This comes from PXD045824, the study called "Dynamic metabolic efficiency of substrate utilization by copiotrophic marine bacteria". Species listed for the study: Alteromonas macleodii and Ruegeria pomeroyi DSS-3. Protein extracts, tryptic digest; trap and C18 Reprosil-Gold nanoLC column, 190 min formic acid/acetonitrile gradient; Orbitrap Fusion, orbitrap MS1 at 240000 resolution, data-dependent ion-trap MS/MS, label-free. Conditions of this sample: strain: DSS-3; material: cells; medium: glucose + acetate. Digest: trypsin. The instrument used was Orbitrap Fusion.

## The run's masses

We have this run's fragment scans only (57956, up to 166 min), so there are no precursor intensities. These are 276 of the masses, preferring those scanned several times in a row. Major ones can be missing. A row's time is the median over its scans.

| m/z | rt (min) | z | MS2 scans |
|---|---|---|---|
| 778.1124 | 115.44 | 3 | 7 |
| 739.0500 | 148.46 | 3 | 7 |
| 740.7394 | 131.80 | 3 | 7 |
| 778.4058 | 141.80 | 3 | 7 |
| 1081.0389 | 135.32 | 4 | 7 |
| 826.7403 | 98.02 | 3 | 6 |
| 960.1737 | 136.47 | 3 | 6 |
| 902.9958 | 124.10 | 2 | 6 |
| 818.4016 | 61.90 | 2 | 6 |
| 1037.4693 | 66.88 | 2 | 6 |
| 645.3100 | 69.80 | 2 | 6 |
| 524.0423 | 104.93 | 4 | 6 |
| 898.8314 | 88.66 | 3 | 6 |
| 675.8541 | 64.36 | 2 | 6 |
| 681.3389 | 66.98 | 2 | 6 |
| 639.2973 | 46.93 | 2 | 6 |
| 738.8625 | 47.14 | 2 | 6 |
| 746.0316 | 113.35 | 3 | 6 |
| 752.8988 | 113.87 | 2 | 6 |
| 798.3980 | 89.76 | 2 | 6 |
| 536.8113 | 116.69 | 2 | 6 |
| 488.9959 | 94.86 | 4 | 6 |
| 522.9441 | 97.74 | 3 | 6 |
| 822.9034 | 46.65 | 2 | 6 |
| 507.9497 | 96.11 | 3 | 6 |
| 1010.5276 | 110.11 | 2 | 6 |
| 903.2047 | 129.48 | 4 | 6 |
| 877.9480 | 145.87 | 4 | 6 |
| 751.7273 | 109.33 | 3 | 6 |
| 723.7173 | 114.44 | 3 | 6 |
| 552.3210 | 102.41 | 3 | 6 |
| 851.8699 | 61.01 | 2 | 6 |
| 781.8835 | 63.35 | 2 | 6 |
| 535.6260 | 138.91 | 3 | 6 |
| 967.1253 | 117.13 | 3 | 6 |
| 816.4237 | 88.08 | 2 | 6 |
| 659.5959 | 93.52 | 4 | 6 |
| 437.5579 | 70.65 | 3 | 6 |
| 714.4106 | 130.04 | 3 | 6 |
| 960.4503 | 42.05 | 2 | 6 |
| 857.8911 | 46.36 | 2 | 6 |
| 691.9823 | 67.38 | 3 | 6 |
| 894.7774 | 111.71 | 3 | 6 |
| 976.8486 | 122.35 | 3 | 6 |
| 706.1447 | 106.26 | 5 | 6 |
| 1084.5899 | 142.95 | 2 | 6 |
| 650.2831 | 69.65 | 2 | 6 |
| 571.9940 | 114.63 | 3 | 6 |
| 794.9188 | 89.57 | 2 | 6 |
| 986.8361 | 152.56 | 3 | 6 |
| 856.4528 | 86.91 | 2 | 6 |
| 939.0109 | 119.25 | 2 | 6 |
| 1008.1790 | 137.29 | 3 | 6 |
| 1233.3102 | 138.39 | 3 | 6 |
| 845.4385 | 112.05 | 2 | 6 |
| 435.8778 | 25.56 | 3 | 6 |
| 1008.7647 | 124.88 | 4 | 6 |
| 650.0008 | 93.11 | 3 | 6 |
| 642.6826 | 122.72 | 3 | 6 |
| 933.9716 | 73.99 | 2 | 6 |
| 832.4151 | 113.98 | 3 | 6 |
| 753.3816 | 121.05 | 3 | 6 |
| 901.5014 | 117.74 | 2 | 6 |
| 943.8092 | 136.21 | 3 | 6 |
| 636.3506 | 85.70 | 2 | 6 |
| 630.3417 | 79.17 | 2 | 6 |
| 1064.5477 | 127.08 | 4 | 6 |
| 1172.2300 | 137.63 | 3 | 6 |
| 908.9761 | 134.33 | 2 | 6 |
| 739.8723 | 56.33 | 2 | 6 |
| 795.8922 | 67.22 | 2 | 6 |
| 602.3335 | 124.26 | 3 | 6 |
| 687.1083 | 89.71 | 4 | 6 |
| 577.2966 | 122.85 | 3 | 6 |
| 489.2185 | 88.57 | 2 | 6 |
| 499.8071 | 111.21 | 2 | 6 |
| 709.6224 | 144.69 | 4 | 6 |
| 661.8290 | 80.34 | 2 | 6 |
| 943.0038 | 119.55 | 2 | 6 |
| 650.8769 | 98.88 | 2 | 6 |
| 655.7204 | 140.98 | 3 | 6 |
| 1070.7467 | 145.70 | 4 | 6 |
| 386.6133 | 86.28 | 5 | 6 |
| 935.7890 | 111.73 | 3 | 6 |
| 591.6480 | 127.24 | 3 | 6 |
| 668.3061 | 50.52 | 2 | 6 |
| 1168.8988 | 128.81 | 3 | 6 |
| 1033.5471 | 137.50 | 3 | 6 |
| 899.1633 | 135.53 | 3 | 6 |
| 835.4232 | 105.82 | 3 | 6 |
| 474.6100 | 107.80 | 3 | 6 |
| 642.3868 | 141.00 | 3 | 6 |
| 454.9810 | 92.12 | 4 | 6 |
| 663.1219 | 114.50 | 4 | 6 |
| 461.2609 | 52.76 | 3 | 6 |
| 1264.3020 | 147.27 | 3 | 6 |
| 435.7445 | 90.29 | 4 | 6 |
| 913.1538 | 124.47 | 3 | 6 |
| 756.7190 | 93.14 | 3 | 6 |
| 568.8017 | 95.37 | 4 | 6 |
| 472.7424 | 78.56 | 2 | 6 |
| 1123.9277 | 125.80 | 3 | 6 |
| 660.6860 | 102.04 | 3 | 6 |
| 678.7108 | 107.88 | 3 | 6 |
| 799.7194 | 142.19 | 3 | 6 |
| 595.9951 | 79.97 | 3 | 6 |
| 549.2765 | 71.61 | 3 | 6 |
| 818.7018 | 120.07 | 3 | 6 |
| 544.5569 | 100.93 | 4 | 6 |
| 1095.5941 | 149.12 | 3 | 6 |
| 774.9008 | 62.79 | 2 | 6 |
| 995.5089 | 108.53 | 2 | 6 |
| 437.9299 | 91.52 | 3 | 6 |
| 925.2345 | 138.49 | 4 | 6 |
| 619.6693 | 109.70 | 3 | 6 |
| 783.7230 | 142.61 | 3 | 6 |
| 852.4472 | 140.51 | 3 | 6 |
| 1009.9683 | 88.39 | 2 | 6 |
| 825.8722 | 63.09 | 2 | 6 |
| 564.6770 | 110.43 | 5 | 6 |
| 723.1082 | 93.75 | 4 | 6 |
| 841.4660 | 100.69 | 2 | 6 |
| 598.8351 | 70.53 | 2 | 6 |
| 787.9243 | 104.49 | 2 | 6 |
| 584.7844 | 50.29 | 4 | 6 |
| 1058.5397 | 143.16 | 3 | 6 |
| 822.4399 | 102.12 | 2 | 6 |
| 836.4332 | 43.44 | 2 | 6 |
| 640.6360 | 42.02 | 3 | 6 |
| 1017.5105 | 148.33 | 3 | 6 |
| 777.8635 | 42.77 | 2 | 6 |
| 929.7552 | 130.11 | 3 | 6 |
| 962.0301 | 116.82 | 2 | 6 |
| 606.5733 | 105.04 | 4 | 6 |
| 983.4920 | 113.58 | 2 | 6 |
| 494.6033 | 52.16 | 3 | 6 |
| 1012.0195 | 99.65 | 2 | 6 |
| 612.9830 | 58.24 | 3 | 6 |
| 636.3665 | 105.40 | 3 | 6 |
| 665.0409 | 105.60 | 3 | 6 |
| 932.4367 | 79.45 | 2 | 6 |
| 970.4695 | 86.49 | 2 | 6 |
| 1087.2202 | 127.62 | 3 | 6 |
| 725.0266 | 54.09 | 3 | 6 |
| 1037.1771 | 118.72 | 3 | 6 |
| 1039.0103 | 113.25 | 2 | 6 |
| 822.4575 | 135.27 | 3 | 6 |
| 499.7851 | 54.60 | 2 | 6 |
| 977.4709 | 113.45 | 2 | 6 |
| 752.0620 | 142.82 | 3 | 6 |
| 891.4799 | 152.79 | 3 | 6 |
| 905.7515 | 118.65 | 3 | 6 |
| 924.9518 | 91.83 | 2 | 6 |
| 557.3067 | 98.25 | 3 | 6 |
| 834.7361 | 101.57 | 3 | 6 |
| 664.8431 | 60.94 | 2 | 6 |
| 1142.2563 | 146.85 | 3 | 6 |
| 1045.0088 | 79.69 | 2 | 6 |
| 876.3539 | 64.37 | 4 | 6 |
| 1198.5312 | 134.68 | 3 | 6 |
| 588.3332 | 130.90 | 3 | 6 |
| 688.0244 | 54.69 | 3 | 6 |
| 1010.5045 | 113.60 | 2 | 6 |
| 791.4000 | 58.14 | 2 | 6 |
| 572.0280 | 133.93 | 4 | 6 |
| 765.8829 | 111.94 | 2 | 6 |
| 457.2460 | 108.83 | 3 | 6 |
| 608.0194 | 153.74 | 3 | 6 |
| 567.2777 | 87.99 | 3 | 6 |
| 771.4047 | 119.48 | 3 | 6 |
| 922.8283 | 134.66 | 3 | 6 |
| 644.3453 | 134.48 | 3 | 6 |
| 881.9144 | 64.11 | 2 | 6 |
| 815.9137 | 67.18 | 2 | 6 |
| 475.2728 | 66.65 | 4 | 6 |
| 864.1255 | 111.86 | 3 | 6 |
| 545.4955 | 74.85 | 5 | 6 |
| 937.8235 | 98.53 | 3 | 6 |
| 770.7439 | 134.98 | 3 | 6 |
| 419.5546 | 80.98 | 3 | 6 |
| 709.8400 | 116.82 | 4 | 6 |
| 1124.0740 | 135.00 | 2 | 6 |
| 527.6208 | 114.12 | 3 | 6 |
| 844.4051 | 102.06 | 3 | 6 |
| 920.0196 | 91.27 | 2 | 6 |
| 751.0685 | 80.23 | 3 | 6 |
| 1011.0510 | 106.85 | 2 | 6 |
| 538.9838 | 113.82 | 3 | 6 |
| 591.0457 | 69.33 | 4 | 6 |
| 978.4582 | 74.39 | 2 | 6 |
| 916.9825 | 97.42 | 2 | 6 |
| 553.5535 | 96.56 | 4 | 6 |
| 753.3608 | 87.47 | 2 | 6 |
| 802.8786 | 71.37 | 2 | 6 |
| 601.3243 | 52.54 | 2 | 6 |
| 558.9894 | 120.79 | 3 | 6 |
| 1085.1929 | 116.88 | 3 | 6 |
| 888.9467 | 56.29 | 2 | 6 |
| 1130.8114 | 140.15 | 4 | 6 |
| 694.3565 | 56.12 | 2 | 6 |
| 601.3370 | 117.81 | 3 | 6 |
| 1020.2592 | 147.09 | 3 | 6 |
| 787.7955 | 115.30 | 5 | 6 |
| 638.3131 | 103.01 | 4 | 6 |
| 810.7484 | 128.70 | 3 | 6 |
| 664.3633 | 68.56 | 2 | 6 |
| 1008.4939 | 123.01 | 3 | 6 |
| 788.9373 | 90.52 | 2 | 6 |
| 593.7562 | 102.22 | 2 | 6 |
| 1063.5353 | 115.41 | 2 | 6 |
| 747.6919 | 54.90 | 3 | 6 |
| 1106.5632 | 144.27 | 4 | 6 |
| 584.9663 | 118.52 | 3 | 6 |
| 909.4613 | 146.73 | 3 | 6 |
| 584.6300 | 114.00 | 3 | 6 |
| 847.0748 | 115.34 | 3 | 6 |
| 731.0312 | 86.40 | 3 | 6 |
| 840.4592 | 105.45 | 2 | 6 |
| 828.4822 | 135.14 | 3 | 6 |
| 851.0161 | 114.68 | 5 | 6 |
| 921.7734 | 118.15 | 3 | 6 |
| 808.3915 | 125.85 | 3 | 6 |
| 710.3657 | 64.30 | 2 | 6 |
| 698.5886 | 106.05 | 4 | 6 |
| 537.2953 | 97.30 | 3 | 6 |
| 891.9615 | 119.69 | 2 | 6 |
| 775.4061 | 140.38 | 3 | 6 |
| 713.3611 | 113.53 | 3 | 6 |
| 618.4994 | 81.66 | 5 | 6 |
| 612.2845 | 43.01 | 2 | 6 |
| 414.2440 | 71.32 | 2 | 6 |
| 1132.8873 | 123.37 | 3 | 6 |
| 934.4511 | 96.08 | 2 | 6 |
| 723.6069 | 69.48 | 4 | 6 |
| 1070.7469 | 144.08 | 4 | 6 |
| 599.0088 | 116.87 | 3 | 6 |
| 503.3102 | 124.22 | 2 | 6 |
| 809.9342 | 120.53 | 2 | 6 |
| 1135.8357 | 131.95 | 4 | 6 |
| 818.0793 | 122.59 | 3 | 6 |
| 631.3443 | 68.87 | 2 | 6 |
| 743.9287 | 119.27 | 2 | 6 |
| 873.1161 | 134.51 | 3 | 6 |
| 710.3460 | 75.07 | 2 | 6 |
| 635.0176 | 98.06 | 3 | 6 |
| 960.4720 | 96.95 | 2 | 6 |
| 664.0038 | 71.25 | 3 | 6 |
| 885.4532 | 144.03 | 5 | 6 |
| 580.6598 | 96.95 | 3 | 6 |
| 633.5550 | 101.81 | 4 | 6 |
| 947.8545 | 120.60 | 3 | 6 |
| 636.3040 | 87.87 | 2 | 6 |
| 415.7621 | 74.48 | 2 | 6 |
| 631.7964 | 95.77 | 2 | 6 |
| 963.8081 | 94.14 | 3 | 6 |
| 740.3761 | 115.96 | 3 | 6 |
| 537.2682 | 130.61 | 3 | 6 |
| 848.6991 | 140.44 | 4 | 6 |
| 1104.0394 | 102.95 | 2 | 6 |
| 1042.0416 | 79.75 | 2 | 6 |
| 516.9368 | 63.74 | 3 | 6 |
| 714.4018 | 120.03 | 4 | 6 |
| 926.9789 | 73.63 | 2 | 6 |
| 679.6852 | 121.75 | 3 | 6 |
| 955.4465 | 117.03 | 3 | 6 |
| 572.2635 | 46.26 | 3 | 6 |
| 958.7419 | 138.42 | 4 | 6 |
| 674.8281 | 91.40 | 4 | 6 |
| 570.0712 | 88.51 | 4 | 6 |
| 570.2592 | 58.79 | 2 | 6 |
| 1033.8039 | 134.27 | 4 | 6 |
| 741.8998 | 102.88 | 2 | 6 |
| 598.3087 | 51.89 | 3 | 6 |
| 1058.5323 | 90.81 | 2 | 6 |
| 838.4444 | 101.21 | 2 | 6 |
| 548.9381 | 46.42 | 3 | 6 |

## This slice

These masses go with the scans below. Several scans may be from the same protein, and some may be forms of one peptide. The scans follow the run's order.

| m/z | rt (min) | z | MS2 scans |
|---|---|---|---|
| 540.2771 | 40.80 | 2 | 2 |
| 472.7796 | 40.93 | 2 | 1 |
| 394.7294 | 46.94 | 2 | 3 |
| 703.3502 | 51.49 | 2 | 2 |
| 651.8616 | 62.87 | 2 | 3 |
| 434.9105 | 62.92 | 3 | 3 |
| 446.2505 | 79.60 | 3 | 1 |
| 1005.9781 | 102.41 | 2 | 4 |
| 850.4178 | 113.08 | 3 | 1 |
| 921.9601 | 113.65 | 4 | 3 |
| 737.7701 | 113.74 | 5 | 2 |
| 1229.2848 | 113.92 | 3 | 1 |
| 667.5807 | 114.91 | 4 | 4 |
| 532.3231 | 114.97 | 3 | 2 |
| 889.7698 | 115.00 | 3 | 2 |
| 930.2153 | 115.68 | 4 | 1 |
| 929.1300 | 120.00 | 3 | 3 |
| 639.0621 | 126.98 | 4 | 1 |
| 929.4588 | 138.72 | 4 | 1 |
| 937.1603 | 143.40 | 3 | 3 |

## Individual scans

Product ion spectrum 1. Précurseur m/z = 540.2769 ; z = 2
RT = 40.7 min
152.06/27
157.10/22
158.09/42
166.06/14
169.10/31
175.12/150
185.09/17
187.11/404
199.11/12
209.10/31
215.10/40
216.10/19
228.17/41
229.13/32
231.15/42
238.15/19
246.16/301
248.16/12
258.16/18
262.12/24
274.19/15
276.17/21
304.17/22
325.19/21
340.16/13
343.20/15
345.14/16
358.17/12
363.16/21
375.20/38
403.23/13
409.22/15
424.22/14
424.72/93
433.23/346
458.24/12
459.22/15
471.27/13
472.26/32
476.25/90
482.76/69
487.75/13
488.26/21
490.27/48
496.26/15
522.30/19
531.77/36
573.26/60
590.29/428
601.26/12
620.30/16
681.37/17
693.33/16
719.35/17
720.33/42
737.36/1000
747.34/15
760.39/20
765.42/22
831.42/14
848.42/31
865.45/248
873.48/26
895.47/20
Labelled peaks: 175.12 is y(1), 246.16 is y(2), 375.20 is y(3), 476.25 is y(4), 590.29 is y(5), 737.36 is y(6), 865.45 is y(7), 433.23 is y(7)^2, 482.76 is y(8)^2, 215.10 is b(2), 343.20 is b(3), 490.27 is b(4), 158.09 is y(1)-17, 229.13 is y(2)-17, 358.17 is y(3)-17, 458.24 is y(4)-18, 459.22 is y(4)-17, 573.26 is y(5)-17, 719.35 is y(6)-18, 720.33 is y(6)-17, 848.42 is y(7)-17, 424.22 is y(7)-18^2, 424.72 is y(7)-17^2, 325.19 is b(3)-18, 472.26 is b(4)-18, 187.11 is a(2), 531.77 is prec-17^2, 216.10 is int(NT), 228.17 is int(VK), 262.12 is int(FN), 276.17 is int(KF), 363.16 is int(FNT)
Peptide: DVKFNTEAR
Match confidence: 99%
Protein: Chaperonin GroEL (groEL, Q5LV15)

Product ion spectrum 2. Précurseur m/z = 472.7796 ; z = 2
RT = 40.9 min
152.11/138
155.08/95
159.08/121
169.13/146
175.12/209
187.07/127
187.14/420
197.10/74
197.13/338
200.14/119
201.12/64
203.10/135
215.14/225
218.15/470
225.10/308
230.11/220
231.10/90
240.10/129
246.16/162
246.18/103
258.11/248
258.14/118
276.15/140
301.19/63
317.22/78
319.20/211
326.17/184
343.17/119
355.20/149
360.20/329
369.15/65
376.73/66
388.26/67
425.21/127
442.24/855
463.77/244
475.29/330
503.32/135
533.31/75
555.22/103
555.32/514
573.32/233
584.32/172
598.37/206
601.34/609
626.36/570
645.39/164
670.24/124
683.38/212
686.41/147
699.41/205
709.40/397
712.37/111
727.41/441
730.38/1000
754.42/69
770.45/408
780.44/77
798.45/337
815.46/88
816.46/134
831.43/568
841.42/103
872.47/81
Labelled peaks: 218.15 is y(2), 319.20 is y(3), 503.32 is y(5), 442.24 is b(4), 555.32 is b(5), 626.36 is b(6), 727.41 is b(7), 798.45 is b(8), 200.14 is y(2)-18, 201.12 is y(2)-17, 301.19 is y(3)-18, 197.10 is b(2)-17, 425.21 is b(4)-17, 709.40 is b(7)-18, 355.20 is b(7)-18^2, 780.44 is b(8)-18, 598.37 is a(6), 699.41 is a(7), 770.45 is a(8), 463.77 is prec-18^2
Peptide: RGIDLATAK
Match confidence: 99%
Protein: Chaperonin GroEL (groEL, Q5LV15)
Another precursor seems to contribute: LTEQLNAR, 2+, precursor 472.76. Ions: 175.12 is y(1), 215.14 is b(2), 246.16 is y(2), 360.20 is y(3), 601.34 is y(5), 730.38 is y(6), 831.43 is y(7)

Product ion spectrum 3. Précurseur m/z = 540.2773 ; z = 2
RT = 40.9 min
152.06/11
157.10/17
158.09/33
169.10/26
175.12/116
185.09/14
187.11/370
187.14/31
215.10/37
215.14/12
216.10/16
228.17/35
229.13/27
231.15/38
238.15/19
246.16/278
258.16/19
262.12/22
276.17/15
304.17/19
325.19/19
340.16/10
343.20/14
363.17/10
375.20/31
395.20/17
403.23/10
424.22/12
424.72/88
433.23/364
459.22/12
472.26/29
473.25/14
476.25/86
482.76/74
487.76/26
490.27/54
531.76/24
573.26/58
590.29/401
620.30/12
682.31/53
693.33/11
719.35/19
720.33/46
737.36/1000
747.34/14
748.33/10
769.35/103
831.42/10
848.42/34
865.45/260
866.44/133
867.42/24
Same precursor as scan 1 and at about the same time. Recurring here: that scan's y(2), y(3), y(4), y(5), y(6), y(7), y(7)^2 and y(8)^2.
Labelled peaks: 175.12 is y(1), 246.16 is y(2), 375.20 is y(3), 476.25 is y(4), 590.29 is y(5), 737.36 is y(6), 865.45 is y(7), 433.23 is y(7)^2, 482.76 is y(8)^2, 215.10 is b(2), 343.20 is b(3), 490.27 is b(4), 158.09 is y(1)-17, 229.13 is y(2)-17, 459.22 is y(4)-17, 573.26 is y(5)-17, 719.35 is y(6)-18, 720.33 is y(6)-17, 848.42 is y(7)-17, 424.22 is y(7)-18^2, 424.72 is y(7)-17^2, 325.19 is b(3)-18, 472.26 is b(4)-18, 187.11 is a(2), 531.76 is prec-17^2, 216.10 is int(NT), 228.17 is int(VK), 262.12 is int(FN), 276.17 is int(KF), 363.17 is int(FNT)
Peptide: DVKFNTEAR
Match confidence: 99%
Protein: Chaperonin GroEL (groEL, Q5LV15)

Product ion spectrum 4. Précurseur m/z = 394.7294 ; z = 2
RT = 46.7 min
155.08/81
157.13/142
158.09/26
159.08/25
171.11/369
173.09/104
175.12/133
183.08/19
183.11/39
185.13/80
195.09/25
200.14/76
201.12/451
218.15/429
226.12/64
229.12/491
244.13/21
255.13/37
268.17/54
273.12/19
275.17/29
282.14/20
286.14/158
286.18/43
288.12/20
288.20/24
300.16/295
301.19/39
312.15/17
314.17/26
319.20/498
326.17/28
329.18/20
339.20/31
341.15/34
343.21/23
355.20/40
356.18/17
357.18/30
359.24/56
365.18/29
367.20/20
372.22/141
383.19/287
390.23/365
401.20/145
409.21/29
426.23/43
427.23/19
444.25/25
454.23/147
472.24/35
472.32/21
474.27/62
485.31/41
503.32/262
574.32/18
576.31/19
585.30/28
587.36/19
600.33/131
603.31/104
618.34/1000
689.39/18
Against scan 2, the neutral mass is about 156.10 Da lighter. Shared peaks include that scan's y(2), y(3) and y(5). Moved by the same mass: scan 2's b(4) to 286.14 (b(3) here).
Labelled peaks: 218.15 is y(2), 319.20 is y(3), 390.23 is y(4), 503.32 is y(5), 618.34 is y(6), 171.11 is b(2), 286.14 is b(3), 200.14 is y(2)-18, 201.12 is y(2)-17, 301.19 is y(3)-18, 372.22 is y(4)-18, 485.31 is y(5)-18, 600.33 is y(6)-18, 155.08 is int(AT-18), 157.13 is int(LA-28), 173.09 is int(AT), 185.13 is int(LA), 226.12 is int(ATA-18), 229.12 is int(ID), 244.13 is int(ATA), 268.17 is int(LAT-18), 286.18 is int(LAT), 300.16 is int(DLA), 401.20 is int(DLAT)
Peptide: GIDLATAK
Match confidence: 99%
Protein: Chaperonin GroEL (groEL, Q5LV15)

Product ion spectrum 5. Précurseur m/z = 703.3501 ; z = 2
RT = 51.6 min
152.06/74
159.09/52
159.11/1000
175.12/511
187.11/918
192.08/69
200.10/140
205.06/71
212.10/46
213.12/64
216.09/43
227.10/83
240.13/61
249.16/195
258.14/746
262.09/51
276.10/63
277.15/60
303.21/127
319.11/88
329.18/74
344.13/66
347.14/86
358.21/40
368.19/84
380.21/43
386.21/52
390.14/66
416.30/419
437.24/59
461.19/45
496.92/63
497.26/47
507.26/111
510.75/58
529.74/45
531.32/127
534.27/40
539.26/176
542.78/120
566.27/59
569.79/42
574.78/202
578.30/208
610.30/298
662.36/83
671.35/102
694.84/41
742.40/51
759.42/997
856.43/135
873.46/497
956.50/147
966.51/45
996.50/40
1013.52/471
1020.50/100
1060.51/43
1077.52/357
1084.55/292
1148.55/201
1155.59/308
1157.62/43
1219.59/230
Labelled peaks: 175.12 is y(1), 303.21 is y(2), 416.30 is y(3), 531.32 is y(4), 662.36 is y(5), 759.42 is y(6), 380.21 is y(6)^2, 873.46 is y(7), 437.24 is y(7)^2, 1020.50 is y(8), 510.75 is y(8)^2, 1077.52 is y(9), 539.26 is y(9)^2, 1148.55 is y(10), 574.78 is y(10)^2, 1219.59 is y(11), 610.30 is y(11)^2, 187.11 is b(2), 258.14 is b(3), 329.18 is b(4), 386.21 is b(5), 742.40 is y(6)-17, 856.43 is y(7)-17, 956.50 is y(8)-64, 1013.52 is y(9)-64, 507.26 is y(9)-64^2, 1084.55 is y(10)-64, 542.78 is y(10)-64^2, 566.27 is y(10)-17^2, 1155.59 is y(11)-64, 578.30 is y(11)-64^2, 240.13 is b(3)-18, 368.19 is b(5)-18, 159.11 is a(2), 358.21 is a(5), 671.35 is prec-64^2, 200.10 is int(AAG), 205.06 is int(GM[Oxidation]), 212.10 is int(NP), 262.09 is int(M[Oxidation]N), 276.10 is int(AGM[Oxidation]), 319.11 is int(GM[Oxidation]N), 344.13 is int(PMD), 347.14 is int(AAGM[Oxidation]), 390.14 is int(AGM[Oxidation]N)
Peptide: SVAAGM[Oxidation]NPMDLKR
Match confidence: 99%
Protein: Chaperonin GroEL (groEL, Q5LV15)

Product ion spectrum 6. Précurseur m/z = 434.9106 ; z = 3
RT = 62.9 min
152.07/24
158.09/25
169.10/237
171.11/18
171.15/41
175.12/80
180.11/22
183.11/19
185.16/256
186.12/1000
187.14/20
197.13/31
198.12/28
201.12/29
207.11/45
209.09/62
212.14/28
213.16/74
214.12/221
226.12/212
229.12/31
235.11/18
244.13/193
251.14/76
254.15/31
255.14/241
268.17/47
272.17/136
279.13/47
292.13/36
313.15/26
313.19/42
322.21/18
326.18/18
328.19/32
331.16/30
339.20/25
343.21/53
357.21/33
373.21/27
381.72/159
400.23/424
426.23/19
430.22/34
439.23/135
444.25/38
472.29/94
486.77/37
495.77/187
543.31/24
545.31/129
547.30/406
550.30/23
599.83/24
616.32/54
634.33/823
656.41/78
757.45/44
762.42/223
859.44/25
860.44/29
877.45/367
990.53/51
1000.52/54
Labelled peaks: 175.12 is y(1), 272.17 is y(2), 343.21 is y(3), 400.23 is y(4), 547.30 is y(5), 634.33 is y(6), 762.42 is y(7), 381.72 is y(7)^2, 877.45 is y(8), 439.23 is y(8)^2, 990.53 is y(9), 495.77 is y(9)^2, 545.31 is y(10)^2, 214.12 is b(2), 313.19 is b(3), 158.09 is y(1)-17, 255.14 is y(2)-17, 326.18 is y(3)-17, 616.32 is y(6)-18, 373.21 is y(7)-17^2, 859.44 is y(8)-18, 430.22 is y(8)-18^2, 486.77 is y(9)-18^2, 186.12 is a(2), 169.10 is int(AP), 185.16 is int(VL-28), 201.12 is int(LD-28), 207.11 is int(SF-28), 213.16 is int(VL), 226.12 is int(GAP), 229.12 is int(LD), 235.11 is int(SF), 244.13 is int(DK), 292.13 is int(SFG), 313.15 is int(DKS-18), 328.19 is int(VLD), 331.16 is int(DKS), 357.21 is int(LDK), 444.25 is int(LDKS)
Peptide: NVVLDKSFGAPR
Match confidence: 99%
Protein: Chaperonin GroEL (groEL, Q5LV15)

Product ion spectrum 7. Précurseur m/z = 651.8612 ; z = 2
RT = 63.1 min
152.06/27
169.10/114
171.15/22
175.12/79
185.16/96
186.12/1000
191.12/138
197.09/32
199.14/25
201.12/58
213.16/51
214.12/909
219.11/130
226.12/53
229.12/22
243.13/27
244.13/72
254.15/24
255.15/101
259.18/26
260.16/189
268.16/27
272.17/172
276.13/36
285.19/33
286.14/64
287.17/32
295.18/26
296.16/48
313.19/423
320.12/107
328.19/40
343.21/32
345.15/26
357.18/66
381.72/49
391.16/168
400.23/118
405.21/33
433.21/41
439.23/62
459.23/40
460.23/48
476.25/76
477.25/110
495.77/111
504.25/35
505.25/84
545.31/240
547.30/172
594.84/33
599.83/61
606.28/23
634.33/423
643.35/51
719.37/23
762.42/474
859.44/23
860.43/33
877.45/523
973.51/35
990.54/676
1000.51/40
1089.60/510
The same neutral mass as scan 6, in a different charge state and at about the same time. Recurring here: scan 6's y(6), y(7), y(7)^2, y(8), y(8)^2, y(9), y(9)^2 and y(10)^2.
Labelled peaks: 175.12 is y(1), 272.17 is y(2), 343.21 is y(3), 400.23 is y(4), 547.30 is y(5), 634.33 is y(6), 762.42 is y(7), 381.72 is y(7)^2, 877.45 is y(8), 439.23 is y(8)^2, 990.54 is y(9), 495.77 is y(9)^2, 1089.60 is y(10), 545.31 is y(10)^2, 594.84 is y(11)^2, 214.12 is b(2), 313.19 is b(3), 255.15 is y(2)-17, 859.44 is y(8)-18, 973.51 is y(9)-17, 197.09 is b(2)-17, 295.18 is b(3)-18, 296.16 is b(3)-17, 186.12 is a(2), 285.19 is a(3), 643.35 is prec-17^2, 169.10 is int(AP), 171.15 is int(VV-28), 185.16 is int(VL-28), 199.14 is int(VV), 201.12 is int(LD-28), 213.16 is int(VL), 226.12 is int(GAP), 229.12 is int(LD), 244.13 is int(DK), 276.13 is int(FGA), 328.19 is int(VLD)
Peptide: NVVLDKSFGAPR
Match confidence: 99%
Protein: Chaperonin GroEL (groEL, Q5LV15)

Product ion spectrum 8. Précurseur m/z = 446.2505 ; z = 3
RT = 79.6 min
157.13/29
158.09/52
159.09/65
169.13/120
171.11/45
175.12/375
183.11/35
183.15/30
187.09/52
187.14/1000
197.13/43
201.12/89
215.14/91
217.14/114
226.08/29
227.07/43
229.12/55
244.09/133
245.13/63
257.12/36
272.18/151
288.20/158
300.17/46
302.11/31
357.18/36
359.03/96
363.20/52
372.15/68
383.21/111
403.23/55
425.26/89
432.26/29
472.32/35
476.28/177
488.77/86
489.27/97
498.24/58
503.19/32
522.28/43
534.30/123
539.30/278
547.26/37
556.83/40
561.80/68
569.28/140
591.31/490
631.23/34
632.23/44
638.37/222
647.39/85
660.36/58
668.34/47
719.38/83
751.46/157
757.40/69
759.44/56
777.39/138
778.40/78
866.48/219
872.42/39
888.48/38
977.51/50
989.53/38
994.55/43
Labelled peaks: 175.12 is y(1), 288.20 is y(2), 425.26 is y(3), 539.30 is y(4), 638.37 is y(5), 751.46 is y(6), 866.48 is y(7), 994.55 is y(8), 561.80 is y(10)^2, 215.14 is b(2), 158.09 is y(1)-17, 522.28 is y(4)-17, 977.51 is y(8)-17, 488.77 is y(8)-18^2, 489.27 is y(8)-17^2, 197.13 is b(2)-18, 187.14 is a(2), 171.11 is int(IG), 201.12 is int(DL-28), 229.12 is int(DL), 244.09 is int(QD), 257.12 is int(GAQ), 357.18 is int(QDL), 372.15 is int(GAQD)
Peptide: TIGAQDLVNHLR
Match confidence: 99%
Protein: tRNA(Ile)-lysidine synthase (tilS, Q5LNU7)

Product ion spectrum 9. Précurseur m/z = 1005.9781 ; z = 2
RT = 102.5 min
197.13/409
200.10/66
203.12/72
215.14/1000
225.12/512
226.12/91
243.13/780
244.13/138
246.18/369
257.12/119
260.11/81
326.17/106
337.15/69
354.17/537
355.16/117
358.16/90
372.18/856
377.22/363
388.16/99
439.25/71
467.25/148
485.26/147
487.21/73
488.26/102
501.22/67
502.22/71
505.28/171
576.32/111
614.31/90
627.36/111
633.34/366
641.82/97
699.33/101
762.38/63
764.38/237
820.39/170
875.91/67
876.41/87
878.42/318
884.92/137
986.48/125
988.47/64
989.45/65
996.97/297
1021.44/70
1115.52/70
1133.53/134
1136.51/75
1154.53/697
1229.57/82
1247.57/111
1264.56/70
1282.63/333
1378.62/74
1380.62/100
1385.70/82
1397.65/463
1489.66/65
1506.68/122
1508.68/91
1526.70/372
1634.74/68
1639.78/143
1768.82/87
Labelled peaks: 246.18 is y(2), 377.22 is y(3), 505.28 is y(4), 576.32 is y(5), 633.34 is y(6), 764.38 is y(7), 878.42 is y(8), 1154.53 is y(10), 1282.63 is y(11), 641.82 is y(11)^2, 1397.65 is y(12), 699.33 is y(12)^2, 1526.70 is y(13), 1639.78 is y(14), 820.39 is y(14)^2, 1768.82 is y(15), 884.92 is y(15)^2, 243.13 is b(2), 372.18 is b(3), 485.26 is b(4), 614.31 is b(5), 1133.53 is b(9), 1247.57 is b(10), 1378.62 is b(11), 1506.68 is b(13), 1634.74 is b(14), 488.26 is y(4)-17, 989.45 is y(9)-18, 1136.51 is y(10)-18, 1380.62 is y(12)-17, 1508.68 is y(13)-18, 875.91 is y(15)-18^2, 876.41 is y(15)-17^2, 225.12 is b(2)-18, 354.17 is b(3)-18, 467.25 is b(4)-18, 986.48 is b(8)-18, 1115.52 is b(9)-18, 1229.57 is b(10)-18, 1489.66 is b(13)-17, 215.14 is a(2), 996.97 is prec-18^2, 200.10 is int(AQ), 244.13 is int(DK), 257.12 is int(GAQ), 260.11 is int(QM), 358.16 is int(LED), 388.16 is int(MGAQ), 487.21 is int(ELED)
Peptide: EIELEDKFENMGAQMVK
Match confidence: 99%
Protein: Chaperonin GroEL (groEL, Q5LV15)

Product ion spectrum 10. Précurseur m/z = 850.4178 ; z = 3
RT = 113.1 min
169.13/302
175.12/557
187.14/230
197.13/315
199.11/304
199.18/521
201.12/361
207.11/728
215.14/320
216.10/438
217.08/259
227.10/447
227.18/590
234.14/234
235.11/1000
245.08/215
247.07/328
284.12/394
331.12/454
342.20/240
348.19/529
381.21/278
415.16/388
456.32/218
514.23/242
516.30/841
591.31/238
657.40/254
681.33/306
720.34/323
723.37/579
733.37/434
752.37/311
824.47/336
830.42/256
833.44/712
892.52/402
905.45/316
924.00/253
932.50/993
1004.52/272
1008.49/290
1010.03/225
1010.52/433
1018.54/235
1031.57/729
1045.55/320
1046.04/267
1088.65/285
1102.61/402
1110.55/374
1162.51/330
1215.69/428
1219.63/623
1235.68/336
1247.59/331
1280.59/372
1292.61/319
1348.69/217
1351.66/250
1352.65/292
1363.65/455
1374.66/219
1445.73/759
Labelled peaks: 1031.57 is y(9), 1102.61 is y(10), 1215.69 is y(11), 924.00 is y(18)^2, 1010.03 is y(20)^2, 1045.55 is y(21)^2, 216.10 is b(2), 331.12 is b(3)
Peptide: TNDEAGDGTTTATVLAQAIVREGMK
Match confidence: 90%
Protein: Chaperonin GroEL (groEL, Q5LV15)

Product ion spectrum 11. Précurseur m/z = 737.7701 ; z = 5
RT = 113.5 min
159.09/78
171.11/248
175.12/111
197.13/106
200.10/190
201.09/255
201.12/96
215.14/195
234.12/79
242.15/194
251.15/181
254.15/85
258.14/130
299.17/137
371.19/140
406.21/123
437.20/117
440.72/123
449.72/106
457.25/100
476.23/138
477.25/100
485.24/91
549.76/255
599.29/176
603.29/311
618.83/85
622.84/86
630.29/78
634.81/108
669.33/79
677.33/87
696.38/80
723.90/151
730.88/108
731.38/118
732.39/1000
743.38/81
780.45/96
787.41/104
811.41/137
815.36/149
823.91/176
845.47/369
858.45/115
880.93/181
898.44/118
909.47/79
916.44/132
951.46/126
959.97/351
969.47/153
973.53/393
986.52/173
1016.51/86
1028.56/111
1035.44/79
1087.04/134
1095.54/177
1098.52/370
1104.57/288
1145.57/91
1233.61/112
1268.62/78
Labelled peaks: 406.21 is y(3), 477.25 is y(4), 677.33 is y(6), 622.84 is y(11)^2, 730.88 is y(13)^2, 823.91 is y(15)^2, 880.93 is y(16)^2, 959.97 is y(18)^2, 1016.51 is y(19)^2, 1095.54 is y(21)^2, 696.38 is b(7), 811.41 is b(8), 898.44 is b(9), 449.72 is b(9)^2, 969.47 is b(10), 485.24 is b(10)^2, 1098.52 is b(11), 549.76 is b(11)^2, 599.29 is b(12)^2, 1268.62 is b(13), 634.81 is b(13)^2, 258.14 is y(2)-17, 440.72 is b(9)-18^2, 951.46 is b(10)-18, 476.23 is b(10)-18^2, 299.17 is int(VAQ), 731.38 is y(13)^2+i
Peptide: AASRPVNDSAEVAQVGTISANGESEIGRQIAEAMQK
Match confidence: 99%
Protein: Chaperonin GroEL (groEL, Q5LV15)
Another precursor seems to contribute: GIAEMQLPVVMMR, 2+, precursor 737.88. Ions: 171.11 is b(2), 175.12 is y(1), 242.15 is b(3), 371.19 is b(4), 437.20 is y(3), 630.29 is b(6), 732.39 is y(6), 743.38 is b(7), 845.47 is y(7), 973.53 is y(8), 1104.57 is y(9), 1233.61 is y(10)

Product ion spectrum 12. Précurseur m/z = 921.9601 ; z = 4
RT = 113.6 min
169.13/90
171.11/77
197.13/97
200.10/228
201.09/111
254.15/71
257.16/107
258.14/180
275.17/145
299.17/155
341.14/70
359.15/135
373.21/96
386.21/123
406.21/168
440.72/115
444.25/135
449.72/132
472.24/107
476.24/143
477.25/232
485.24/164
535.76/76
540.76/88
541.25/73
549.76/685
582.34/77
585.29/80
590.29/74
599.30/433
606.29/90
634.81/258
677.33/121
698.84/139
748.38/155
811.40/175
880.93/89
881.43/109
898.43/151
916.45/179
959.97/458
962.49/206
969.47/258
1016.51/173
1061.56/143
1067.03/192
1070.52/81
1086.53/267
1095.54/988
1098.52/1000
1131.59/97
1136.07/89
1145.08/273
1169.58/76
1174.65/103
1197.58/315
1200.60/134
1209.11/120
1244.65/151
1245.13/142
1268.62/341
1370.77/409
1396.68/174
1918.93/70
Same neutral mass as scan 11, in a different charge state and at about the same time. Recurring here: that scan's b(13)^2, y(3), y(4), y(6), y(16)^2, y(18)^2, y(19)^2 and y(21)^2.
Labelled peaks: 275.17 is y(2), 406.21 is y(3), 477.25 is y(4), 606.29 is y(5), 677.33 is y(6), 1131.59 is y(10), 880.93 is y(16)^2, 916.45 is y(17)^2, 1918.93 is y(18), 959.97 is y(18)^2, 1016.51 is y(19)^2, 1067.03 is y(20)^2, 1095.54 is y(21)^2, 1145.08 is y(22)^2, 1209.11 is y(23)^2, 386.21 is b(4), 582.34 is b(6), 811.40 is b(8), 898.43 is b(9), 449.72 is b(9)^2, 969.47 is b(10), 485.24 is b(10)^2, 1098.52 is b(11), 549.76 is b(11)^2, 1197.58 is b(12), 599.30 is b(12)^2, 1268.62 is b(13), 634.81 is b(13)^2, 1396.68 is b(14), 698.84 is b(14)^2, 748.38 is b(15)^2, 257.16 is y(2)-18, 258.14 is y(2)-17, 1086.53 is y(21)-18^2, 1136.07 is y(22)-18^2, 1200.60 is y(23)-17^2, 440.72 is b(9)-18^2, 476.24 is b(10)-18^2, 540.76 is b(11)-18^2, 541.25 is b(11)-17^2, 590.29 is b(12)-18^2, 1070.52 is a(11), 1169.58 is a(12), 169.13 is int(PV-28), 171.11 is int(VA), 197.13 is int(PV), 200.10 is int(AQ), 201.09 is int(AE), 299.17 is int(VAQ), 373.21 is int(TISA), 881.43 is y(16)^2+i
Peptide: AASRPVNDSAEVAQVGTISANGESEIGRQIAEAMQK
Match confidence: 99%
Protein: Chaperonin GroEL (groEL, Q5LV15)

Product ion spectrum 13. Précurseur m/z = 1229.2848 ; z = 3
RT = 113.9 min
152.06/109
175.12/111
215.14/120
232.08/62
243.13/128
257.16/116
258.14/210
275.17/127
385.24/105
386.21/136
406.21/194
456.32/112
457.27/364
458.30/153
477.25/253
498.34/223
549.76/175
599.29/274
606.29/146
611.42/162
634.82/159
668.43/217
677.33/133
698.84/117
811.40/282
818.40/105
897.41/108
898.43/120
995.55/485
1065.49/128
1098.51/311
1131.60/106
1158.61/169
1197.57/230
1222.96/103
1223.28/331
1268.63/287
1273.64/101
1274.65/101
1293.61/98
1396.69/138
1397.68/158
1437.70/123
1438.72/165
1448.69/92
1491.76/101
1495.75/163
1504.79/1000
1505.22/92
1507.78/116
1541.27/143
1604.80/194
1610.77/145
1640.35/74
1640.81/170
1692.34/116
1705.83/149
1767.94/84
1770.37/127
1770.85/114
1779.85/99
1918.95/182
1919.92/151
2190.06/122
Labelled peaks: 275.17 is y(2), 406.21 is y(3), 477.25 is y(4), 606.29 is y(5), 677.33 is y(6), 1131.60 is y(10), 1918.95 is y(18), 2190.06 is y(21), 1437.70 is y(28)^2, 386.21 is b(4), 811.40 is b(8), 898.43 is b(9), 1098.51 is b(11), 549.76 is b(11)^2, 1197.57 is b(12), 599.29 is b(12)^2, 1268.63 is b(13), 634.82 is b(13)^2, 1396.69 is b(14), 698.84 is b(14)^2, 1495.75 is b(15), 1604.80 is b(32)^2, 1705.83 is b(34)^2, 257.16 is y(2)-18, 258.14 is y(2)-17, 818.40 is b(17)-18^2, 1222.96 is prec-18^3, 1223.28 is prec-17^3, 215.14 is int(TI), 243.13 is int(EI), 1397.68 is b(14)+i
Peptide: AASRPVNDSAEVAQVGTISANGESEIGRQIAEAMQK selected as M+1
Match confidence: 85%
Other candidates: AASRPVNDSAEVAQVGTISAN[Deamidated]GESEIGRQIAEAMQK (prob. 5%)
Deamidation and a 13C precursor both add about 1 Da.
Protein: Chaperonin GroEL (groEL, Q5LV15)

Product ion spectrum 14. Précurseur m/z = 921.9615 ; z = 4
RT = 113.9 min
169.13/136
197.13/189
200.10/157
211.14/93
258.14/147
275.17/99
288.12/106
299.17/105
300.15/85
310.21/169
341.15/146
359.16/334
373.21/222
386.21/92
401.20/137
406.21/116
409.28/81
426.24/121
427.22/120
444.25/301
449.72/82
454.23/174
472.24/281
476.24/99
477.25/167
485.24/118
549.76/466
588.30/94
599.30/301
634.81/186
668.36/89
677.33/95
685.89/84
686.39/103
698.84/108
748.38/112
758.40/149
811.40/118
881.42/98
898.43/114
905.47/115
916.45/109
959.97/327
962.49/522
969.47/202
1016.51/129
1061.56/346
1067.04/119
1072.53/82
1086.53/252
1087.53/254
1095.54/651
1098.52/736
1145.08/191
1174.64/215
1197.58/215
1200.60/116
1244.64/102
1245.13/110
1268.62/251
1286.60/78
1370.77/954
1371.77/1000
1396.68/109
The same neutral mass as scan 11, at another charge and at about the same time. The peaks in common include that scan's b(13), b(13)^2, y(3), y(4), y(6), y(18)^2, y(19)^2 and y(21)^2.
Labelled peaks: 275.17 is y(2), 406.21 is y(3), 477.25 is y(4), 677.33 is y(6), 916.45 is y(17)^2, 959.97 is y(18)^2, 1016.51 is y(19)^2, 1067.04 is y(20)^2, 1095.54 is y(21)^2, 1145.08 is y(22)^2, 386.21 is b(4), 811.40 is b(8), 898.43 is b(9), 449.72 is b(9)^2, 969.47 is b(10), 485.24 is b(10)^2, 1098.52 is b(11), 549.76 is b(11)^2, 1197.58 is b(12), 599.30 is b(12)^2, 1268.62 is b(13), 634.81 is b(13)^2, 1396.68 is b(14), 698.84 is b(14)^2, 748.38 is b(15)^2, 258.14 is y(2)-17, 1200.60 is y(23)-17^2, 476.24 is b(10)-18^2, 169.13 is int(PV-28), 197.13 is int(PV), 200.10 is int(AQ), 288.12 is int(SAE), 299.17 is int(VAQ), 300.15 is int(AEV), 373.21 is int(TISA)
Peptide: AASRPVNDSAEVAQVGTISANGESEIGRQIAEAMQK
Match confidence: 90%
Protein: Chaperonin GroEL (groEL, Q5LV15)

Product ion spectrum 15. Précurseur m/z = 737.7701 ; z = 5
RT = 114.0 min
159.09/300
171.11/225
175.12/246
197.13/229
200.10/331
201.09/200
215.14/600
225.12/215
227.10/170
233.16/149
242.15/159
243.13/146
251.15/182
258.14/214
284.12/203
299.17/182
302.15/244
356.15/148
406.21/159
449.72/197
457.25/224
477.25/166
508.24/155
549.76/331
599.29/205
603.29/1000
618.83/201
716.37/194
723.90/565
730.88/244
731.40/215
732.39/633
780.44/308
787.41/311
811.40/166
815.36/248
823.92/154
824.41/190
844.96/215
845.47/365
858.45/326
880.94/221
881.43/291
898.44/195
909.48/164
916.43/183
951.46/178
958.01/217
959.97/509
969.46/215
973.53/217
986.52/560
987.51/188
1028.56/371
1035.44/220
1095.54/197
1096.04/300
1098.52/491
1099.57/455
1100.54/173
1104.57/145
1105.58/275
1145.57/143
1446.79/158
Same precursor as scan 11 and at about the same time. Shared peaks include that scan's b(12)^2, y(3), y(4), y(13)^2, y(15)^2, y(16)^2, y(18)^2 and y(21)^2.
Labelled peaks: 406.21 is y(3), 477.25 is y(4), 730.88 is y(13)^2, 823.92 is y(15)^2, 880.94 is y(16)^2, 959.97 is y(18)^2, 1095.54 is y(21)^2, 1100.54 is y(32)^3, 811.40 is b(8), 898.44 is b(9), 449.72 is b(9)^2, 969.46 is b(10), 1098.52 is b(11), 549.76 is b(11)^2, 599.29 is b(12)^2, 258.14 is y(2)-17, 951.46 is b(10)-18, 299.17 is int(VAQ), 824.41 is y(15)^2+i, 881.43 is y(16)^2+i, 1096.04 is y(21)^2+i
Peptide: AASRPVNDSAEVAQVGTISANGESEIGRQIAEAMQK
Match confidence: 90%
Protein: Chaperonin GroEL (groEL, Q5LV15)
Another precursor seems to contribute: ELGPEELPLHAGLAALPAMER, 3+, precursor 738.72. Ions: 175.12 is y(1), 243.13 is b(2), 603.29 is y(5), 716.37 is y(6), 787.41 is y(7), 858.45 is y(8), 1028.56 is y(10), 1446.79 is y(14)

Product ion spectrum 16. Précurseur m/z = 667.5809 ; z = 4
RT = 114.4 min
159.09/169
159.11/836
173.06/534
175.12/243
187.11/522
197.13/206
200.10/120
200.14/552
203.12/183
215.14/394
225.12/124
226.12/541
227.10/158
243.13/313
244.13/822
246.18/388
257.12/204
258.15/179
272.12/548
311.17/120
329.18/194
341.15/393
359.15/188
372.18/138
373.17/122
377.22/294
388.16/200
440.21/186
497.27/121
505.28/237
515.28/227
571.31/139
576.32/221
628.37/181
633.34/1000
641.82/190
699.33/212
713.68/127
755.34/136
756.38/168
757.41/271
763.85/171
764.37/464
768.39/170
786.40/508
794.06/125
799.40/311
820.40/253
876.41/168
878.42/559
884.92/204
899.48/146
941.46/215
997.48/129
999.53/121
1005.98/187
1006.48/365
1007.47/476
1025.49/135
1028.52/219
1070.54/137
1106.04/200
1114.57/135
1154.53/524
Against scan 9, the neutral mass is about 656.35 Da heavier. Recurring here: that scan's y(6), y(7), y(8), y(10), y(11)^2, y(12)^2, y(14)^2 and y(15)^2. Shifted by that mass: that scan's b(2) to 899.48 (b(9) here), b(3) to 1028.52 (b(10) here).
Labelled peaks: 246.18 is y(2), 377.22 is y(3), 505.28 is y(4), 576.32 is y(5), 633.34 is y(6), 764.37 is y(7), 878.42 is y(8), 1007.47 is y(9), 1154.53 is y(10), 641.82 is y(11)^2, 699.33 is y(12)^2, 763.85 is y(13)^2, 820.40 is y(14)^2, 884.92 is y(15)^2, 941.46 is y(16)^2, 1005.98 is y(17)^2, 713.68 is y(18)^3, 799.40 is y(21)^3, 173.06 is b(2), 272.12 is b(3), 359.15 is b(4), 329.18 is b(7)^2, 786.40 is b(8), 899.48 is b(9), 1028.52 is b(10), 571.31 is b(11)^2, 755.34 is y(13)-17^2, 341.15 is b(4)-18, 440.21 is b(5)-18, 768.39 is b(8)-18, 244.13 is a(3), 159.11 is int(VS-28), 187.11 is int(VS), 200.10 is int(AQ), 200.14 is int(AK), 215.14 is int(EI-28), 225.12 is int(EI-18), 243.13 is int(EI), 257.12 is int(GAQ), 258.15 is int(KE), 372.18 is int(EIE), 373.17 is int(EDK), 388.16 is int(MGAQ), 1006.48 is y(17)^2+i
Peptide: DGVSVAKEIELEDKFENMGAQMVK
Match confidence: 99%
Protein: Chaperonin GroEL (groEL, Q5LV15)

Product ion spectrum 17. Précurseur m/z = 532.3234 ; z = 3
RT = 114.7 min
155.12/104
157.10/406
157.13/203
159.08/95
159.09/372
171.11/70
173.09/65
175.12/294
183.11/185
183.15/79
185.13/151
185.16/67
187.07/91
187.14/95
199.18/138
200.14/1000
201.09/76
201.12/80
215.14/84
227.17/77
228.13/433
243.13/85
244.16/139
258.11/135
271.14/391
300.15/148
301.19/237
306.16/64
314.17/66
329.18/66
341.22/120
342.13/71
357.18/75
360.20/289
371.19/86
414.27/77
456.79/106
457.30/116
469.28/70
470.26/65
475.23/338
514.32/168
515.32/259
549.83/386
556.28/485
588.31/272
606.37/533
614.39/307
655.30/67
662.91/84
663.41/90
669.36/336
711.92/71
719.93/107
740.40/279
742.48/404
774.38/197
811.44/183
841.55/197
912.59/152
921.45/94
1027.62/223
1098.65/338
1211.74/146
Labelled peaks: 244.16 is y(2), 301.19 is y(3), 414.27 is y(4), 515.32 is y(5), 614.39 is y(6), 742.48 is y(7), 841.55 is y(8), 912.59 is y(9), 456.79 is y(9)^2, 1027.62 is y(10), 514.32 is y(10)^2, 1098.65 is y(11), 549.83 is y(11)^2, 1211.74 is y(12), 606.37 is y(12)^2, 662.91 is y(13)^2, 719.93 is y(14)^2, 157.10 is b(2), 271.14 is b(3), 258.11 is int(ADA), 300.15 is int(LAD), 341.22 is int(NIL), 357.18 is int(ADAV), 371.19 is int(LADA), 457.30 is y(9)^2+i, 663.41 is y(13)^2+i
Peptide: GVNILADAVKVTLGPK
Match confidence: 99%
Protein: Chaperonin GroEL (groEL, Q5LV15)
Another precursor seems to contribute: LTGSEAIFWLDANR, 3+, precursor 531.61. Ions: 175.12 is y(1), 215.14 is b(2), 360.20 is y(3), 475.23 is y(4), 588.31 is y(5), 774.38 is y(6), 921.45 is y(7)

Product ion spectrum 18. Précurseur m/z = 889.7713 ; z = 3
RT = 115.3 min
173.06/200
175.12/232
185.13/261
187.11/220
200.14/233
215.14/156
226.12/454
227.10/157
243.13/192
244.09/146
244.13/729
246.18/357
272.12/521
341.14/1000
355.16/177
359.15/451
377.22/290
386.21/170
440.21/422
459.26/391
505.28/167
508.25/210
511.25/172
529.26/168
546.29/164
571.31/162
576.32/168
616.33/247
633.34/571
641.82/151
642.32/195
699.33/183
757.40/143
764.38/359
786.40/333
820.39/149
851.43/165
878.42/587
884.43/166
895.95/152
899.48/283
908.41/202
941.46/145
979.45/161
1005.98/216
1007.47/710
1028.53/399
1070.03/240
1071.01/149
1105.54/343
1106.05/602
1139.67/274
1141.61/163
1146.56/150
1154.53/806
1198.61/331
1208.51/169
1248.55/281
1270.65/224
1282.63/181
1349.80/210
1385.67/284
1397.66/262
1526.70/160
Same neutral mass as scan 16, at another charge. Recurring here: scan 16's y(8), y(9), y(10), y(11)^2, y(12)^2, y(14)^2, y(16)^2 and y(17)^2.
Labelled peaks: 246.18 is y(2), 377.22 is y(3), 505.28 is y(4), 576.32 is y(5), 633.34 is y(6), 764.38 is y(7), 878.42 is y(8), 1007.47 is y(9), 1154.53 is y(10), 1282.63 is y(11), 641.82 is y(11)^2, 1397.66 is y(12), 699.33 is y(12)^2, 1526.70 is y(13), 820.39 is y(14)^2, 941.46 is y(16)^2, 1005.98 is y(17)^2, 1070.03 is y(18)^2, 1105.54 is y(19)^2, 1198.61 is y(21)^2, 851.43 is y(23)^3, 173.06 is b(2), 272.12 is b(3), 359.15 is b(4), 529.26 is b(6), 786.40 is b(8), 899.48 is b(9), 1028.53 is b(10), 1141.61 is b(11), 571.31 is b(11)^2, 1270.65 is b(12), 1385.67 is b(13), 1146.56 is y(20)-17^2, 341.14 is b(4)-18, 440.21 is b(5)-18, 511.25 is b(6)-18, 244.13 is a(3), 187.11 is int(VS), 200.14 is int(AK), 215.14 is int(EI-28), 243.13 is int(EI), 244.09 is int(EN), 642.32 is y(11)^2+i, 1106.05 is y(19)^2+i
Peptide: DGVSVAKEIELEDKFENMGAQMVK
Match confidence: 99%
Protein: Chaperonin GroEL (groEL, Q5LV15)

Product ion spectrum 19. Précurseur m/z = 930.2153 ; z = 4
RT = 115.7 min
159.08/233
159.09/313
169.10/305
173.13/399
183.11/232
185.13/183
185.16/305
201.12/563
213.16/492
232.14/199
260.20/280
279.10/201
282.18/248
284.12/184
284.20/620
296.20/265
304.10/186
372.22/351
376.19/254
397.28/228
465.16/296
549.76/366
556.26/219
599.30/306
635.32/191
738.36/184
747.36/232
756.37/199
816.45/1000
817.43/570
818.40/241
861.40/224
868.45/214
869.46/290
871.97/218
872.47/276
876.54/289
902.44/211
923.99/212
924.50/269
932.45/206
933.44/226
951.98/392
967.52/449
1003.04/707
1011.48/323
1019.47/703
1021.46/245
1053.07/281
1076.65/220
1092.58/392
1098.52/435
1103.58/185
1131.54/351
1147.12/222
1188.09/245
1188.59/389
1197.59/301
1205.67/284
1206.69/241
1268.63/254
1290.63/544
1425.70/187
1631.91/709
Labelled peaks: 1098.52 is b(11), 549.76 is b(11)^2, 1197.59 is b(12), 599.30 is b(12)^2, 1268.63 is b(13)
Peptide: AASRPVNDSAEVAQVGTISANGETEIGRQIAEAM[Oxidation]QK selected as M+3
Match confidence: 30%
Other candidates: AASRPVNDSAEVAQVGTISAN[Deamidated]GETEIGRQIAEAM[Oxidation]QK selected as M+2 (prob. 10%)
Deamidation and a 13C precursor both add about 1 Da.
Protein: a variant or close relative of Chaperonin GroEL (groEL, Q5LV15), if the peptide is right

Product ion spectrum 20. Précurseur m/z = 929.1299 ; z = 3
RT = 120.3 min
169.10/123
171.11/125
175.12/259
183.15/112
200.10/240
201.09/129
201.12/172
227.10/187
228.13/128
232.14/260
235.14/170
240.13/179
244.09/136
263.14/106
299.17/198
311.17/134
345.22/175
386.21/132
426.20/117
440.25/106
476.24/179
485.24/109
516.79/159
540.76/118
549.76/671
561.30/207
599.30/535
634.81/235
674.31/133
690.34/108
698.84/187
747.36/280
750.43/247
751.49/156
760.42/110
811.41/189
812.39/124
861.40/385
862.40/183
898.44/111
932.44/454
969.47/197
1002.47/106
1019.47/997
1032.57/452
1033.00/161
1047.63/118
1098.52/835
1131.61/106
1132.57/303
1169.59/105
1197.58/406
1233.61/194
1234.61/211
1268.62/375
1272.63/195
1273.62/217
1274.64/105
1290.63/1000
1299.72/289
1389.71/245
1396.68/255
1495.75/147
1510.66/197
Against scan 12, the neutral mass is about 899.44 Da lighter. Shared peaks include that scan's b(11), b(11)^2, b(12), b(12)^2, b(13), b(13)^2, b(14) and b(14)^2. Shifted by that mass: that scan's y(18) to 1019.47 (y(10) here).
Labelled peaks: 175.12 is y(1), 232.14 is y(2), 345.22 is y(3), 561.30 is y(5), 690.34 is y(6), 747.36 is y(7), 861.40 is y(8), 932.44 is y(9), 1019.47 is y(10), 1132.57 is y(11), 1233.61 is y(12), 1290.63 is y(13), 1389.71 is y(14), 386.21 is b(4), 811.41 is b(8), 898.44 is b(9), 969.47 is b(10), 485.24 is b(10)^2, 1098.52 is b(11), 549.76 is b(11)^2, 1197.58 is b(12), 599.30 is b(12)^2, 1268.62 is b(13), 634.81 is b(13)^2, 1396.68 is b(14), 698.84 is b(14)^2, 1495.75 is b(15), 1272.63 is y(13)-18, 476.24 is b(10)-18^2, 540.76 is b(11)-18^2, 1169.59 is a(12), 171.11 is int(VA), 200.10 is int(AQ), 201.09 is int(AE), 201.12 is int(IS), 228.13 is int(QV), 299.17 is int(VAQ), 311.17 is int(PVN), 426.20 is int(PVND), 1234.61 is y(12)+i, 1273.62 is y(13)-18+i
Peptide: AASRPVNDSAEVAQVGTISANGESEIGR
Match confidence: 99%
Protein: Chaperonin GroEL (groEL, Q5LV15)

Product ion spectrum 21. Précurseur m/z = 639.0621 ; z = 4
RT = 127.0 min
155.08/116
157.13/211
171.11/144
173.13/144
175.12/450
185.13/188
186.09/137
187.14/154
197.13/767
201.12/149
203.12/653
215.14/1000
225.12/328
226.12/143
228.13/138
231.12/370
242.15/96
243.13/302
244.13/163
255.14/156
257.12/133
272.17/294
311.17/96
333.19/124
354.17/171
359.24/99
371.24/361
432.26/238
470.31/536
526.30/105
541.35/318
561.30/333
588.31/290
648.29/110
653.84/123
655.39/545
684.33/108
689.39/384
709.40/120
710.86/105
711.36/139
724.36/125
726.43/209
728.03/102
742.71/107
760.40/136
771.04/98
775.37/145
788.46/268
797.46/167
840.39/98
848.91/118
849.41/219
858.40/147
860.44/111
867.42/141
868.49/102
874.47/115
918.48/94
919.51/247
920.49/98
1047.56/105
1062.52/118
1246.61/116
Against scan 9, this peptide measures about 542.28 Da heavier. Recurring here: that scan's b(2). Shifted by that mass: scan 9's y(2) to 788.46 (y(7) here), y(3) to 919.51 (y(8) here), y(4) to 1047.56 (y(9) here).
Labelled peaks: 175.12 is y(1), 333.19 is y(3), 432.26 is y(4), 561.30 is y(5), 689.39 is y(6), 788.46 is y(7), 919.51 is y(8), 1047.56 is y(9), 588.31 is y(11)^2, 653.84 is y(12)^2, 710.86 is y(13)^2, 775.37 is y(14)^2, 848.91 is y(15)^2, 728.03 is y(19)^3, 771.04 is y(20)^3, 243.13 is b(2), 225.12 is b(2)-18, 354.17 is b(3)-18, 840.39 is b(7)-17, 215.14 is a(2), 257.12 is int(GAQ), 711.36 is y(13)^2+i, 849.41 is y(15)^2+i
Peptide: EIELEDKFENMGAQMVKEVASR
Match confidence: 99%
Protein: Chaperonin GroEL (groEL, Q5LV15)
Another precursor seems to contribute: MVLTVKDMMAAANAVVPR, 3+, precursor 639.68. Ions: 231.12 is b(2), 272.17 is y(2), 371.24 is y(3), 470.31 is y(4), 541.35 is y(5), 655.39 is y(6), 726.43 is y(7), 797.46 is y(8), 868.49 is y(9), 918.48 is b(8)

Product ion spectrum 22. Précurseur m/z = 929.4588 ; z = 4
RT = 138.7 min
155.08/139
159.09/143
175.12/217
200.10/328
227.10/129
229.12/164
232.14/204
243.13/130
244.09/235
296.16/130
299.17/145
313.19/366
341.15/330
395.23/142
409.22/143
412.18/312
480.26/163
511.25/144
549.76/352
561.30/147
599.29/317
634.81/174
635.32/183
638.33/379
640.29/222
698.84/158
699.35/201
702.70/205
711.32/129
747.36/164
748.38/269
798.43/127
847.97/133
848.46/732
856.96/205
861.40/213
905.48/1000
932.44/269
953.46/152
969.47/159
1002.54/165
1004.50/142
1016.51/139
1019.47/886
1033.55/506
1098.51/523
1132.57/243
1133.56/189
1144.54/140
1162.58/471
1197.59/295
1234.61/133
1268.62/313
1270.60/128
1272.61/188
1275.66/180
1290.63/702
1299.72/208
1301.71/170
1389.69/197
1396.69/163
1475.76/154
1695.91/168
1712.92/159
Labelled peaks: 1162.58 is y(33)^3, 969.47 is b(10), 1098.51 is b(11), 549.76 is b(11)^2, 1197.59 is b(12), 599.29 is b(12)^2, 1268.62 is b(13), 634.81 is b(13)^2, 1396.69 is b(14), 698.84 is b(14)^2, 748.38 is b(15)^2, 635.32 is b(13)^2+i, 699.35 is b(14)^2+i
Peptide: AASRPVNDSAEVAQVGTISANGETEIGRQIAEAM[Oxidation]QK
Match confidence: 60%
Protein: a variant or close relative of Chaperonin GroEL (groEL, Q5LV15), if the peptide is right

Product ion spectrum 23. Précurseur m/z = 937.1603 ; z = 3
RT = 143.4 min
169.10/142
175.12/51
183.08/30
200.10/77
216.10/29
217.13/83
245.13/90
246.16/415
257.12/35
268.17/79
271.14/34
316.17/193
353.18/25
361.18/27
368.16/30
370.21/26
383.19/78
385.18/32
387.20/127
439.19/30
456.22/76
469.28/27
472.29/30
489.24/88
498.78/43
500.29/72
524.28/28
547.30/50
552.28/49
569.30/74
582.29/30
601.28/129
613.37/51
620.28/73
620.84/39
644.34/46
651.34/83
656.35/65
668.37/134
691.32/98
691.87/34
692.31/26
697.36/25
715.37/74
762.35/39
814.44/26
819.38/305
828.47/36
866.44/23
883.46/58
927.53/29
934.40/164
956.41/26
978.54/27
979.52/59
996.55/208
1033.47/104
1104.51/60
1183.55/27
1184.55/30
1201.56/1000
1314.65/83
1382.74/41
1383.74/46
Labelled peaks: 175.12 is y(1), 246.16 is y(2), 361.18 is y(3), 489.24 is y(5), 620.28 is y(6), 691.32 is y(7), 762.35 is y(8), 819.38 is y(9), 934.40 is y(10), 1033.47 is y(11), 1104.51 is y(12), 1201.56 is y(13), 601.28 is y(13)^2, 1314.65 is y(14), 200.10 is b(2), 271.14 is b(3), 385.18 is b(4), 456.22 is b(5), 569.30 is b(6), 668.37 is b(7), 883.46 is b(9), 996.55 is b(10), 1382.74 is b(14), 1183.55 is y(13)-18, 183.08 is b(2)-17, 368.16 is b(4)-17, 439.19 is b(5)-17, 552.28 is b(6)-17, 651.34 is b(7)-17, 866.44 is b(9)-17, 978.54 is b(10)-18, 979.52 is b(10)-17, 169.10 is int(PA), 216.10 is int(SQ), 217.13 is int(PF-28), 245.13 is int(PF), 257.12 is int(ANA), 268.17 is int(PAV), 316.17 is int(PFA), 370.21 is int(ANAL), 383.19 is int(PAVD), 387.20 is int(PFAA), 500.29 is int(PFAAL), 613.37 is int(PFAALL), 1184.55 is y(13)-18+i, 1383.74 is b(14)+i
Peptide: AQANALVSQLPFAALLPAVDGAAMGADAR
Match confidence: 99%
Protein: Glycosyl transferase, family 25 (SPO3385, Q5LN27)

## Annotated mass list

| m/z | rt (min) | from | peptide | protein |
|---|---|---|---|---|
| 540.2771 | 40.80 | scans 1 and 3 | DVKFNTEAR | groEL |
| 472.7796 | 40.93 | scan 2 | RGIDLATAK | groEL |
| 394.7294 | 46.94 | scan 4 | GIDLATAK | groEL |
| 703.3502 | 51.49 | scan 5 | SVAAGM[Oxidation]NPMDLKR | groEL |
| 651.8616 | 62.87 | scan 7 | NVVLDKSFGAPR | groEL |
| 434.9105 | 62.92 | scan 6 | NVVLDKSFGAPR | groEL |
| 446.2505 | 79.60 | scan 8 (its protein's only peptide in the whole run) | TIGAQDLVNHLR | tilS (rests on one peptide) |
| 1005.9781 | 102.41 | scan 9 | EIELEDKFENMGAQMVK | groEL |
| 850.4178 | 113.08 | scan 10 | TNDEAGDGTTTATVLAQAIVREGMK | groEL |
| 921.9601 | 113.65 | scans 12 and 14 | AASRPVNDSAEVAQVGTISANGESEIGRQIAEAMQK | groEL |
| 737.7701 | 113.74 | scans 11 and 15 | AASRPVNDSAEVAQVGTISANGESEIGRQIAEAMQK | groEL |
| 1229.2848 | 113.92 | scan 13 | AASRPVNDSAEVAQVGTISANGESEIGRQIAEAMQK selected as M+1 | groEL |
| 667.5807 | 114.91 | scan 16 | DGVSVAKEIELEDKFENMGAQMVK | groEL |
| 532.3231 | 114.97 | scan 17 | GVNILADAVKVTLGPK | groEL |
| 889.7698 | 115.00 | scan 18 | DGVSVAKEIELEDKFENMGAQMVK | groEL |
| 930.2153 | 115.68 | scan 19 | AASRPVNDSAEVAQVGTISANGETEIGRQIAEAM[Oxidation]QK selected as M+3 (only a guess) | a variant or close relative of groEL, if the peptide is right |
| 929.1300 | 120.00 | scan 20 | AASRPVNDSAEVAQVGTISANGESEIGR | groEL |
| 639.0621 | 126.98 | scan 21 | EIELEDKFENMGAQMVKEVASR | groEL |
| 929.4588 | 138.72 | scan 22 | AASRPVNDSAEVAQVGTISANGETEIGRQIAEAM[Oxidation]QK (uncertain) | a variant or close relative of groEL, if the peptide is right |
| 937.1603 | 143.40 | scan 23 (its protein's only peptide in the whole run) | AQANALVSQLPFAALLPAVDGAAMGADAR | Glycosyl transferase, family 25 (Q5LN27) (rests on one peptide) |

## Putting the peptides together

- Scans 1, 2, 3, 4, 5, 6, 7, 9, 10, 11, 12, 13, 14, 15, 16, 17, 18, 20 and 21: 12 peptides of Chaperonin GroEL (groEL, Q5LV15). These scans cover residues 5-13, 19-34, 37-48, 52-126 and 133-168 of its 546 residues. Scans 19 and 22 may belong here too.